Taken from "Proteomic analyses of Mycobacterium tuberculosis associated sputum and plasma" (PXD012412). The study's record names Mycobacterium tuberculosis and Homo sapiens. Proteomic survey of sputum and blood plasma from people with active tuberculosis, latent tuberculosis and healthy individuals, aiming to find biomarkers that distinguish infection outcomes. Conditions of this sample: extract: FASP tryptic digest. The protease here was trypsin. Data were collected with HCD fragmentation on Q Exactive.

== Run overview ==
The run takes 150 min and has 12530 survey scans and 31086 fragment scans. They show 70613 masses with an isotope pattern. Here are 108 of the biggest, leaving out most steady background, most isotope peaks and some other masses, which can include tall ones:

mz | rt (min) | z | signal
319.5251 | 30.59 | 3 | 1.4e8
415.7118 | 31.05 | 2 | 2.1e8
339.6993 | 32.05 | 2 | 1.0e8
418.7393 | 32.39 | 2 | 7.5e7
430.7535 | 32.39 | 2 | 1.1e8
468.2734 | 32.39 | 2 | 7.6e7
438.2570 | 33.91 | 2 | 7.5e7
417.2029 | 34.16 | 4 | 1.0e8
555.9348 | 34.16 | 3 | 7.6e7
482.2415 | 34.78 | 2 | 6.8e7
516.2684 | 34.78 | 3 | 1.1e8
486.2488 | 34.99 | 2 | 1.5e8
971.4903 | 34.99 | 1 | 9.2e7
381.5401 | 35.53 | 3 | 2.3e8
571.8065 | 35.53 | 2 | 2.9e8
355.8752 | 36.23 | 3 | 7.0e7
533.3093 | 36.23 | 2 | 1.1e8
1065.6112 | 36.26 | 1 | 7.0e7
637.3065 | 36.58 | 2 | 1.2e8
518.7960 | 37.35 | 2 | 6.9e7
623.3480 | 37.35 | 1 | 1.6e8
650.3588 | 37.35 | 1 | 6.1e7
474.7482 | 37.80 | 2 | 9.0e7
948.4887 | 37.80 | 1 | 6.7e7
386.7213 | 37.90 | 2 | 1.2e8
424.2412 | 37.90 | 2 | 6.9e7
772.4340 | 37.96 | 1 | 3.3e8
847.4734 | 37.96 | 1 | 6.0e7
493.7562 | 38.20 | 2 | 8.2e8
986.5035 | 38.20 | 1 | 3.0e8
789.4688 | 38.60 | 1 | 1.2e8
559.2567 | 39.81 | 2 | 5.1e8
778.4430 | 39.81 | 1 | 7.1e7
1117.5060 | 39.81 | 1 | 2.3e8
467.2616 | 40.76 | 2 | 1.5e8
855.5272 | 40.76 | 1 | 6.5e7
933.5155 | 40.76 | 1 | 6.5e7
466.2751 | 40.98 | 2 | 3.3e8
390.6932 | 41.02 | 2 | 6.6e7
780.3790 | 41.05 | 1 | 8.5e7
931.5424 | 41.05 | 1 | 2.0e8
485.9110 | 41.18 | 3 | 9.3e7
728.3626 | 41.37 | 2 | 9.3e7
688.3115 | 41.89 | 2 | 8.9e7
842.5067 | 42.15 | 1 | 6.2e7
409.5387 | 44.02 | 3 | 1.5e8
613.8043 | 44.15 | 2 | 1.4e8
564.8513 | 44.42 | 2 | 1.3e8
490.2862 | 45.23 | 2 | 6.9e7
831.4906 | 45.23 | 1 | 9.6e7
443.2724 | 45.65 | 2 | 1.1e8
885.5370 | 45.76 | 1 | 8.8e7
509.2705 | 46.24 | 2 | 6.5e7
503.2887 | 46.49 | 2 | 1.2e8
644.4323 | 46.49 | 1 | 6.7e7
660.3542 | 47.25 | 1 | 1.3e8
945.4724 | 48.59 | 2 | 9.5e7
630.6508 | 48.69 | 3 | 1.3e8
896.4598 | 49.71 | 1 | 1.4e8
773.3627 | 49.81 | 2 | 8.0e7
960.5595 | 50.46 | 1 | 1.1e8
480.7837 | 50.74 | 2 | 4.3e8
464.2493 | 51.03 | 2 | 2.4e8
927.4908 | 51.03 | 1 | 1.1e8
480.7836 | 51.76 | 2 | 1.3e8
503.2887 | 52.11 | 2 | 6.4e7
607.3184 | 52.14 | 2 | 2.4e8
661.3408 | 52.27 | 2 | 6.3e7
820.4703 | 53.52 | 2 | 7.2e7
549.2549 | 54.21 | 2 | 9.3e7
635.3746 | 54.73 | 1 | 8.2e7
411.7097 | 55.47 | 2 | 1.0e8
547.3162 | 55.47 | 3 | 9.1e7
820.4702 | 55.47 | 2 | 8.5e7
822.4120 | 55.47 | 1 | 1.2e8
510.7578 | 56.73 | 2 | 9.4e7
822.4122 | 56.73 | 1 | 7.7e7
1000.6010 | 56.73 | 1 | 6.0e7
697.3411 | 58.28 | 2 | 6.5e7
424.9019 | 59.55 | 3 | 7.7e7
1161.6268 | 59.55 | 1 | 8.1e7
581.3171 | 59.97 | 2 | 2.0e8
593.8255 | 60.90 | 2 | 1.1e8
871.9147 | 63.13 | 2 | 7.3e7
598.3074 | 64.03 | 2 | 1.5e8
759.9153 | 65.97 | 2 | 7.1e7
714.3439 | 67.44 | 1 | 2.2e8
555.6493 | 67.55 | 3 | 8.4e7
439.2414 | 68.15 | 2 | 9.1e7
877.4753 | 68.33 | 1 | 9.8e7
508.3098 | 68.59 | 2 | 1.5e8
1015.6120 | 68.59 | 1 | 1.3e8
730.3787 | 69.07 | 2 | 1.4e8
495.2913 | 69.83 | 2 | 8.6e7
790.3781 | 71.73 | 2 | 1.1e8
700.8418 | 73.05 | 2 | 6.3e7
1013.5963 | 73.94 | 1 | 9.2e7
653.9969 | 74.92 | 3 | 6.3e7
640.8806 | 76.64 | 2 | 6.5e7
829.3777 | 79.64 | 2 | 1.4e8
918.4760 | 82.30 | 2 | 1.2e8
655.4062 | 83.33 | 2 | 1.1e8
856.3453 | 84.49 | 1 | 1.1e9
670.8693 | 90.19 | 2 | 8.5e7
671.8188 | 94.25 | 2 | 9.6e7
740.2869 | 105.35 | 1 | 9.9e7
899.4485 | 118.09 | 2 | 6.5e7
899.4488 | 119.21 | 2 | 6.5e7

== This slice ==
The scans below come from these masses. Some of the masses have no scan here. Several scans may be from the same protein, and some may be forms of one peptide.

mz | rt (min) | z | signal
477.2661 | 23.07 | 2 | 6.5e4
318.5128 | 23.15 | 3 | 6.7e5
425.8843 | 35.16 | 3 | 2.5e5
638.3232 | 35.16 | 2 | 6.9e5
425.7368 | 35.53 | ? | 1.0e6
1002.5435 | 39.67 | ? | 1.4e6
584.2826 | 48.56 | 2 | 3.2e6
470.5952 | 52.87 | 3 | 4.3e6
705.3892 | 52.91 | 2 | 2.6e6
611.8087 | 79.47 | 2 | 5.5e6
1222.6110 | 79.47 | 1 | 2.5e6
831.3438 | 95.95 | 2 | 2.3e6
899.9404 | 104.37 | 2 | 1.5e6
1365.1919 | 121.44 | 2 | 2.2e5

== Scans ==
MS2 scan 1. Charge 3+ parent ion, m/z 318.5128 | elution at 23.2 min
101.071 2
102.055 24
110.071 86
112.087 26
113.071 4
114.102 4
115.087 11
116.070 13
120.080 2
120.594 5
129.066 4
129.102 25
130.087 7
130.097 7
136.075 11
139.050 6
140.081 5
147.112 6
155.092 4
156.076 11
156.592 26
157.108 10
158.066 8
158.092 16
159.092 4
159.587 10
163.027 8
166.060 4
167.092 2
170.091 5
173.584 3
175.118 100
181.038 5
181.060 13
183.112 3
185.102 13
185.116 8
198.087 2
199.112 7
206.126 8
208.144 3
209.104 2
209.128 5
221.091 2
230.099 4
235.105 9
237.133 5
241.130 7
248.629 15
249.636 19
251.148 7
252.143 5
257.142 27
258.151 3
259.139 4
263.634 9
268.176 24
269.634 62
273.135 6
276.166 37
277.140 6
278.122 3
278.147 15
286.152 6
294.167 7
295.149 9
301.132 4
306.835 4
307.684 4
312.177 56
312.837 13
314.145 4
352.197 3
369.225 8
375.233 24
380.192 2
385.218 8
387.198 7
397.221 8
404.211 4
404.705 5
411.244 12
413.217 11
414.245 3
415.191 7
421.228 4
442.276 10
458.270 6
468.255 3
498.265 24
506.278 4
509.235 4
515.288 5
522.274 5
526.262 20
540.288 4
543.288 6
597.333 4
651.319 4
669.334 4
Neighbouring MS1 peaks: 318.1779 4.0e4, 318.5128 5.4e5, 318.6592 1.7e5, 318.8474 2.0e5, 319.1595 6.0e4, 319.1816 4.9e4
Sequences that fit: {"TDRVAVHR": "very likely, 95%"}
From: non-specific serine/threonine protein kinase (pknD_1, A0A655I6G5, Mycobacterium tuberculosis)
What each peak is: 110.071 [immonium H]; 112.087 [immonium R-NH3]; 156.592 [y2^2+]; 157.108 [y1-H2O]; 158.092 [y1-NH3]; 175.118 [y1]; 206.126 [y3^2+]; 263.634 [b5-NH3^2+]; 294.167 [y2-H2O]; 295.149 [y2-NH3]; 312.177 [y2]; 312.837 [precursor-NH3^3+]; 369.225 [y6^2+]; 411.244 [y3]; 515.288 [a5]; 526.262 [b5-NH3]; 543.288 [b5]

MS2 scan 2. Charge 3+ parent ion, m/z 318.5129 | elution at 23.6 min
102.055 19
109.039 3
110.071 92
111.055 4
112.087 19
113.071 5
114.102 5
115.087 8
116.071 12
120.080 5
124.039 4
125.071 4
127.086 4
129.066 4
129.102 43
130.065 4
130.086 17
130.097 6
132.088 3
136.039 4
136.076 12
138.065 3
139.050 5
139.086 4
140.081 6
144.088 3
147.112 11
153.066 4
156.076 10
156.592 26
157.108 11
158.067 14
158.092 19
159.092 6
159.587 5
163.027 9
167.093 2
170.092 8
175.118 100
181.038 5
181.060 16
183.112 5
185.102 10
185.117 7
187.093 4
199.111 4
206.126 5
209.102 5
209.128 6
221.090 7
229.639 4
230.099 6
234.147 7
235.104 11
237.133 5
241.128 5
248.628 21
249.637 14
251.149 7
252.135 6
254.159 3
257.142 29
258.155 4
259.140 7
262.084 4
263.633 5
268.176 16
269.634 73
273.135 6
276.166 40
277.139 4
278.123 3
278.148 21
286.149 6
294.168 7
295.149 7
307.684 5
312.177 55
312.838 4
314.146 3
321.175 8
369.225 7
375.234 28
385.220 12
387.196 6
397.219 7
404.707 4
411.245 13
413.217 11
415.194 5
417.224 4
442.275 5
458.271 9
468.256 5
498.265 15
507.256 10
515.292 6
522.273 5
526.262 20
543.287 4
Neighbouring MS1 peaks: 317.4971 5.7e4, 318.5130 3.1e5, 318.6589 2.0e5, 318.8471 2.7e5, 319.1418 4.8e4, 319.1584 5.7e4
The same precursor as scan 1 and at about the same time. Shared peaks include that scan's b5, y1, y2, y2^2+, y3, y3^2+ and y6^2+.
Sequences that fit: {"TDRVAVHR": "near certain, 98%"}
From: non-specific serine/threonine protein kinase (pknD_1, A0A655I6G5, Mycobacterium tuberculosis)
What each peak is: 110.071 [immonium H]; 112.087 [immonium R-NH3]; 156.592 [y2^2+]; 157.108 [y1-H2O]; 158.092 [y1-NH3]; 175.118 [y1]; 187.093 [b3^2+]; 206.126 [y3^2+]; 263.633 [b5-NH3^2+]; 294.168 [y2-H2O]; 295.149 [y2-NH3]; 312.177 [y2]; 312.838 [precursor-NH3^3+]; 369.225 [y6^2+]; 411.245 [y3]; 515.292 [a5]; 526.262 [b5-NH3]; 543.287 [b5]

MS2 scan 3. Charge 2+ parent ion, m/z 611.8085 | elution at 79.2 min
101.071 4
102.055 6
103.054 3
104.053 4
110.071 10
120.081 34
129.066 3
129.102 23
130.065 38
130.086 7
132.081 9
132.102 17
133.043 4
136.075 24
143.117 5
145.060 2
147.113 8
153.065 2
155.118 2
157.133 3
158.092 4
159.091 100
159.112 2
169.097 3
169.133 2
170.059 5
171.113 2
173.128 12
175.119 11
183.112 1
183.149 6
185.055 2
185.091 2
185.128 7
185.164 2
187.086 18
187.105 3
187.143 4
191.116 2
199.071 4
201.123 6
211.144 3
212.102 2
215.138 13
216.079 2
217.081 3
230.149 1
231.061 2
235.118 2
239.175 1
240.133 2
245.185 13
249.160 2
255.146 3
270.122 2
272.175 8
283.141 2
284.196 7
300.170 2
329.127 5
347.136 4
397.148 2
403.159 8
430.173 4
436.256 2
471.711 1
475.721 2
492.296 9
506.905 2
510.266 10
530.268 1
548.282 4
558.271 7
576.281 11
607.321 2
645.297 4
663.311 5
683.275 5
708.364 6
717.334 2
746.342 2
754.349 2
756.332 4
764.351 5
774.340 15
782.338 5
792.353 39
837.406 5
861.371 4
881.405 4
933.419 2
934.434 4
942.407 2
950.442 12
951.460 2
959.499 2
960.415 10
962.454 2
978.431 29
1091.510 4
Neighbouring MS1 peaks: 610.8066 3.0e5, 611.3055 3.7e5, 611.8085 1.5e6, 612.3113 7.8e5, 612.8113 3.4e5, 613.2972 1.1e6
Sequences that fit: {"KTC[+57.0215]SVSEWII": "near certain, 99%"}
From: Beta-microseminoprotein (MSMB, P08118)
What each peak is: 102.055 [immonium E]; 132.102 [y1]; 133.043 [immonium C(cam)]; 159.091 [immonium W]; 230.149 [b2]; 245.185 [y2]; 329.127 [C[+57.0215]SV-H2O internal]; 347.136 [C[+57.0215]SV internal]; 403.159 [SEW internal]; 548.282 [a5]; 558.271 [b5-H2O]; 576.281 [b5]; 645.297 [b6-H2O]; 663.311 [b6]; 774.340 [b7-H2O]; 792.353 [b7]; 950.442 [a8]; 960.415 [b8-H2O]; 978.431 [b8]; 1091.510 [b9]

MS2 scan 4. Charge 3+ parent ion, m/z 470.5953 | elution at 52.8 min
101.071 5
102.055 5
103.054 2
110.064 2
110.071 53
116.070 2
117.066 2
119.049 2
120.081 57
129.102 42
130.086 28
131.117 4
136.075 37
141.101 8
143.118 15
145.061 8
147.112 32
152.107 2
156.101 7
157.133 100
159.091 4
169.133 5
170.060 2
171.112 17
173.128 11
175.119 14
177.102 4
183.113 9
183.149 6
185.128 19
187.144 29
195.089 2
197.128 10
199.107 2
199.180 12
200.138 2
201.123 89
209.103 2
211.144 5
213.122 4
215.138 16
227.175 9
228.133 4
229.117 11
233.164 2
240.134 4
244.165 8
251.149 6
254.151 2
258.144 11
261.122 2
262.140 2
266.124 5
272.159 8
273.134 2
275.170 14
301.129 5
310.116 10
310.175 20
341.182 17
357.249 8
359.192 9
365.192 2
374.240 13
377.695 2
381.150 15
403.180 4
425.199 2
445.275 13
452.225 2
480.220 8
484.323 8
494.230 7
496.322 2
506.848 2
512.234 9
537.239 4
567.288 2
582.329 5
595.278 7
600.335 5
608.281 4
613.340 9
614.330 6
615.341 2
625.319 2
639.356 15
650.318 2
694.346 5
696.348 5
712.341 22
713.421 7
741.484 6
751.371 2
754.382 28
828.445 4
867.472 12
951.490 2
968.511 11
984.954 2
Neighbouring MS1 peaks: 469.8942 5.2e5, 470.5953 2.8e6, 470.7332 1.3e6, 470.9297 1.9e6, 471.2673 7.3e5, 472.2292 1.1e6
Sequences that fit: {"AISGLTIDGHAVGAK": "near certain, 99%"}
From: IgGFc-binding protein (FCGBP, Q9Y6R7)
What each peak is: 110.071 [immonium H]; 117.066 [SG-CO internal]; 129.102 [y1-H2O]; 130.086 [y1-NH3]; 143.118 [GL-CO internal]; 145.061 [SG internal]; 147.112 [y1]; 157.133 [a2]; 171.112 [GL internal]; 185.128 [b2]; 187.144 [LT-CO internal]; 195.089 [GH internal]; 197.128 [LT-H2O internal]; 200.138 [y2-H2O]; 201.123 [y2-NH3]; 209.103 [HA internal]; 215.138 [LT internal]; 228.133 [AVG internal]; 229.117 [ID internal]; 244.165 [a3]; 254.151 [b3-H2O]; 258.144 [y3-NH3]; 266.124 [GHA internal]; 272.159 [b3]; 275.170 [y3]; 310.116 [DGH internal]; 359.192 [SGLT internal]; 365.192 [GHAV internal]; 374.240 [y4]; 377.695 [y8^2+]; 381.150 [DGHA internal]; 445.275 [y5]; 582.329 [y6]; 639.356 [y7]; 754.382 [y8]; 828.445 [b9]; 867.472 [y9]; 951.490 [y10-NH3]; 968.511 [y10]

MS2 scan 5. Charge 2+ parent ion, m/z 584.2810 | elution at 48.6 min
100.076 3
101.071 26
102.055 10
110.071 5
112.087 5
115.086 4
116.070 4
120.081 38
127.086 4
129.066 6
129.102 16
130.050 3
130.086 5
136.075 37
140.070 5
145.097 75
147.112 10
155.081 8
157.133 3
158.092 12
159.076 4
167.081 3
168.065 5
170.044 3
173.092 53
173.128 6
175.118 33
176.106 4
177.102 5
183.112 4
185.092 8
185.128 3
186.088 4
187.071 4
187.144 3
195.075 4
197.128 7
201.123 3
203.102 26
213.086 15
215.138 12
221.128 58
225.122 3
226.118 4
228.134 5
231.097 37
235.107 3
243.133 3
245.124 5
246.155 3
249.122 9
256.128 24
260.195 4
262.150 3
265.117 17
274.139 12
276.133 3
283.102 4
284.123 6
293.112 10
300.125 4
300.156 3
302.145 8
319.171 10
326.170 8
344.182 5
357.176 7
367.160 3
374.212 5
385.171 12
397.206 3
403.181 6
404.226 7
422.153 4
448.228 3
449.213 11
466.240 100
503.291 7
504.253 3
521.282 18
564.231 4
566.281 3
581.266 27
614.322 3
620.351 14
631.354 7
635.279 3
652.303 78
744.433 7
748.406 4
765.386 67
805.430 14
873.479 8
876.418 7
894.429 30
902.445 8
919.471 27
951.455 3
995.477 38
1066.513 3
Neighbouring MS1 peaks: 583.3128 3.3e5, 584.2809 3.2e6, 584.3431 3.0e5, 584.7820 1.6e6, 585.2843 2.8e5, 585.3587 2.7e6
Sequences that fit: {"TATEEDVKM[+15.9949]K": "near certain, 99%"}
From: Sterile alpha motif domain-containing protein 9 (SAMD9, Q5K651)
What each peak is: 102.055 [immonium E]; 129.102 [y1-H2O]; 130.086 [y1-NH3]; 145.097 [a2]; 147.112 [y1]; 155.081 [b2-H2O]; 173.092 [b2]; 256.128 [b3-H2O]; 274.139 [b3]; 385.171 [b4-H2O]; 403.181 [b4]; 765.386 [y6]; 876.418 [y7-H2O]; 894.429 [y7]; 995.477 [y8]; 1066.513 [y9]

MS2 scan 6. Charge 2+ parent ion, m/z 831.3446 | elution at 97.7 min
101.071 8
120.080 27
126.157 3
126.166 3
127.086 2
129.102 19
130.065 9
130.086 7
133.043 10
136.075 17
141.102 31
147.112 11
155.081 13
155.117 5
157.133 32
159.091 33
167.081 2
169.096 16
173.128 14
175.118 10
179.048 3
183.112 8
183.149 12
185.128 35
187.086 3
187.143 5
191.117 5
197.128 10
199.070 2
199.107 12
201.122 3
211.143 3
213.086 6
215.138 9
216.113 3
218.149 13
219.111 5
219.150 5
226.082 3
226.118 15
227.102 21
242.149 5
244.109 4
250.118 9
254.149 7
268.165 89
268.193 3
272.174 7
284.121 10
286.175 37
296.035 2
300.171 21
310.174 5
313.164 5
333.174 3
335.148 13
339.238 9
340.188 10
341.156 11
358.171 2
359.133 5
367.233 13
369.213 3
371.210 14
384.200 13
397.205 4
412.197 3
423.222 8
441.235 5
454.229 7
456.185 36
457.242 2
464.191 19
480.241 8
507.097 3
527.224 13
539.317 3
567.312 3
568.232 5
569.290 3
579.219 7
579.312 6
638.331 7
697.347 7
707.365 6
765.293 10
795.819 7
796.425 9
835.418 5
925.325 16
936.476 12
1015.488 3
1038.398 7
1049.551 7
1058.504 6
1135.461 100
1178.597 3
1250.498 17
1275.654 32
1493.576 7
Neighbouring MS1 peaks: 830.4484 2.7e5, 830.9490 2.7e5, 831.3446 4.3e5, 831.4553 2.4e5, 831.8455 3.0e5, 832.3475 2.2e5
Sequences that fit: {"APGWDPLC[+57.0215]WDEC[+57.0215]R": "near certain, 99%"}
From: IgGFc-binding protein (FCGBP, Q9Y6R7)
What each peak is: 133.043 [immonium C(cam)]; 141.102 [a2]; 159.091 [immonium W]; 169.096 [b2]; 175.118 [y1]; 226.118 [b3]; 335.148 [y2]; 359.133 [GWD internal]; 384.200 [a4]; 412.197 [b4]; 456.185 [PGWD internal]; 464.191 [y3]; 527.224 [b5]; 568.232 [y8^2+]; 579.219 [y4]; 765.293 [y5]; 795.819 [y12^2+]; 925.325 [y6]; 1038.398 [y7]; 1135.461 [y8]; 1250.498 [y9]; 1493.576 [y11]
Likely interfering peptide: ALTVPELTQQVFDAK [z=2] - 147.112 [y1]; 185.128 [b2]; 218.149 [y2]; 286.175 [b3]; 333.174 [y3]; 480.241 [y4]; 579.312 [y5]; 707.365 [y6]; 936.476 [y8]; 1049.551 [y9]; 1178.597 [y10]; 1275.654 [y11]

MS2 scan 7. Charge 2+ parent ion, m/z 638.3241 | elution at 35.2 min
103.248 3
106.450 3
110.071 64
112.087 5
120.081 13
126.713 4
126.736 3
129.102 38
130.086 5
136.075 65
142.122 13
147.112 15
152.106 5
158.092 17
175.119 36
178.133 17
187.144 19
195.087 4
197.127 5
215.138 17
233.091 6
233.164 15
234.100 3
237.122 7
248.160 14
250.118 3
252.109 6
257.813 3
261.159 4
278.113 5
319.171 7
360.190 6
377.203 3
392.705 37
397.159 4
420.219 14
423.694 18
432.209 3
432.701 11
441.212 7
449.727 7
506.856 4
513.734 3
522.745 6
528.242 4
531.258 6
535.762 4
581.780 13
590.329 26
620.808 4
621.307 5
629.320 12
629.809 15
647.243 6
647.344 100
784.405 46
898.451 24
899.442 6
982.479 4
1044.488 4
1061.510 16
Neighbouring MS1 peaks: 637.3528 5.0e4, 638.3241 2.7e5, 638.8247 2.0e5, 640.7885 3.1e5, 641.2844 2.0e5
Sequences that fit: {"LTYNHGGITGSR": "near certain, 99%"}
From: IgGFc-binding protein (FCGBP, Q9Y6R7)
What each peak is: 110.071 [immonium H]; 112.087 [immonium R-NH3]; 136.075 [immonium Y]; 158.092 [y1-NH3]; 175.119 [y1]; 187.144 [a2]; 195.087 [HG internal]; 197.127 [b2-H2O]; 215.138 [b2]; 250.118 [YN-CO internal]; 252.109 [NH internal]; 278.113 [YN internal]; 319.171 [y3]; 360.190 [b3-H2O]; 392.705 [y8^2+]; 420.219 [y4]; 441.212 [y9-NH3^2+]; 449.727 [y9^2+]; 522.745 [y10-NH3^2+]; 531.258 [y10^2+]; 581.780 [y11^2+]; 590.329 [y6]; 629.320 [precursor-H2O^2+]; 629.809 [precursor-NH3^2+]; 647.344 [y7]; 784.405 [y8]; 898.451 [y9]; 1044.488 [y10-NH3]; 1061.510 [y10]

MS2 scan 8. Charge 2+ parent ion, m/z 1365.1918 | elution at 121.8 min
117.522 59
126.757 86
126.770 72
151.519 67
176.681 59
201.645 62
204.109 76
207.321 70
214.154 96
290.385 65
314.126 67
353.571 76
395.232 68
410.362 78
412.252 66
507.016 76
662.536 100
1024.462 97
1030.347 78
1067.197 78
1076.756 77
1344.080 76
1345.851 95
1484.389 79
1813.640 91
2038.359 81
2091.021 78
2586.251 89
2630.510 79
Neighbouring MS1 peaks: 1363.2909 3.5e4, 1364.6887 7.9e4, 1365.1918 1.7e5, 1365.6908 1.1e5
Sequences that fit: {"LDHIQ[+0.9840]EQLESKELERQNLETFK via the M+1 peak": "long shot, 15%", "LDHIQEQLESKELERQ[+0.9840]NLETFK via the M+1 peak": "long shot, 15%", "LDHIQEQLESKELERQN[+0.9840]LETFK via the M+1 peak": "long shot, 15%", "LDHIQEQ[+0.9840]LESKELERQNLETFK via the M+1 peak": "long shot, 10%"}
From: Coiled-coil domain-containing protein 150 (CCDC150, Q8NCX0), if the peptide is right
What each peak is, taking the likeliest candidate: 395.232 [y3]

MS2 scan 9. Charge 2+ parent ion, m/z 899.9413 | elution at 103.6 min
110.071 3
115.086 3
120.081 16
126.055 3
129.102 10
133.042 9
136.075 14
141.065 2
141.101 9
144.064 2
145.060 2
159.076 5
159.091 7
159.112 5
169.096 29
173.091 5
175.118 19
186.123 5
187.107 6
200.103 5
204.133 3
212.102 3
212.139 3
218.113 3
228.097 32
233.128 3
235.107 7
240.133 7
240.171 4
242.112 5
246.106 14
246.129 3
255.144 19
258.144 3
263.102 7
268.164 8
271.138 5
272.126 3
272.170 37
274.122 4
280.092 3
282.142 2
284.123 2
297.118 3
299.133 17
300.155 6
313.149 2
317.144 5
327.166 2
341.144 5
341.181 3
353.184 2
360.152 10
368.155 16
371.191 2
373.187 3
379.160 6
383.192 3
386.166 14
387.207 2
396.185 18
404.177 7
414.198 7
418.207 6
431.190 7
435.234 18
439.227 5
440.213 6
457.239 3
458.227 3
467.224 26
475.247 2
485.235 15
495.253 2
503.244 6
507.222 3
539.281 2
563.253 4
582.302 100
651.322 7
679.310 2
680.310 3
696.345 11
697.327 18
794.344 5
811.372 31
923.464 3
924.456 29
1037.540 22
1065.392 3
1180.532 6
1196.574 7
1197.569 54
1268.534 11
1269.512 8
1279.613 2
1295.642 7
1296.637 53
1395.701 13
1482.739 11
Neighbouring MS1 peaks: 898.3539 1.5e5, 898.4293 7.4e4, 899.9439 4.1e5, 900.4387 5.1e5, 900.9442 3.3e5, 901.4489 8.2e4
Sequences that fit: {"SGTASVVC[+57.0215]LLNN[+0.9840]FYPR": "likely, 75%", "SGTASVVC[+57.0215]LLN[+0.9840]NFYPR": "long shot, 20%"}
From: Immunoglobulin kappa light chain (P0DOX7) (or a close relative)
What each peak is, taking the likeliest candidate: 120.081 [immonium F]; 133.042 [immonium C(cam)]; 136.075 [immonium Y]; 141.065 [GT-H2O internal]; 145.060 [b2]; 159.076 [GT internal]; 159.112 [SV-CO internal]; 169.096 [SV-H2O internal]; 173.091 [TA internal]; 175.118 [y1]; 187.107 [SV internal]; 218.113 [a3]; 228.097 [b3-H2O]; 235.107 [N[+0.9840]F-CO internal]; 240.133 [ASV-H2O internal]; 246.106 [b3]; 255.144 [y2-NH3]; 258.144 [ASV internal]; 263.102 [N[+0.9840]F internal]; 272.170 [y2]; 274.122 [C[+57.0215]L internal]; 299.133 [b4-H2O]; 317.144 [b4]; 373.187 [VC[+57.0215]L internal]; 386.166 [b5-H2O]; 387.207 [C[+57.0215]LL internal]; 404.177 [b5]; 418.207 [y3-NH3]; 435.234 [y3]; 475.247 [a6]; 485.235 [b6-H2O]; 503.244 [b6]; 582.302 [y4]; 697.327 [y5]; 794.344 [y6-NH3]; 811.372 [y6]; 924.456 [y7]; 1037.540 [y8]; 1180.532 [y9-NH3]; 1197.569 [y9]; 1279.613 [y10-NH3]; 1296.637 [y10]; 1395.701 [y11]; 1482.739 [y12]

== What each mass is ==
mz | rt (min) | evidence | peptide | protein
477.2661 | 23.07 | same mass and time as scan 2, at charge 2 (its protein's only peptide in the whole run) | TDRVAVHR | non-specific serine/threonine protein kinase (A0A655I6G5) (rests on one peptide)
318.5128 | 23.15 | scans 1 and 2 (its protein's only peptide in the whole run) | TDRVAVHR | non-specific serine/threonine protein kinase (A0A655I6G5) (rests on one peptide)
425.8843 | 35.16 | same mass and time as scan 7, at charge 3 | LTYNHGGITGSR | FCGBP
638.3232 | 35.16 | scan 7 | LTYNHGGITGSR | FCGBP
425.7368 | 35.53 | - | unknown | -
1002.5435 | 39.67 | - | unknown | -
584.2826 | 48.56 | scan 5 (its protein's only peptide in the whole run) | TATEEDVKM[+15.9949]K | SAMD9 (rests on one peptide)
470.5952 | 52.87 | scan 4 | AISGLTIDGHAVGAK | FCGBP
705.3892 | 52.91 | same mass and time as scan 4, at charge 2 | AISGLTIDGHAVGAK | FCGBP
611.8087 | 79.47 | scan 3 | KTC[+57.0215]SVSEWII | MSMB
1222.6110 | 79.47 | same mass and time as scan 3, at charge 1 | KTC[+57.0215]SVSEWII | MSMB
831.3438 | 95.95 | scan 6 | APGWDPLC[+57.0215]WDEC[+57.0215]R | FCGBP
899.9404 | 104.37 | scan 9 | SGTASVVC[+57.0215]LLNN[+0.9840]FYPR (site uncertain) | Immunoglobulin kappa light chain (P0DOX7) (or a close relative)
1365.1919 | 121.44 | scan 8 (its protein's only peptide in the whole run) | LDHIQ[+0.9840]EQLESKELERQNLETFK via the M+1 peak (only a guess) | CCDC150, if the peptide is right (rests on one peptide)

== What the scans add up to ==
- Scans 4, 6 and 7: 3 peptides of IgGFc-binding protein (FCGBP, Q9Y6R7). These scans cover residues 276-287, 366-380 and 1846-1858 of its 5405 residues.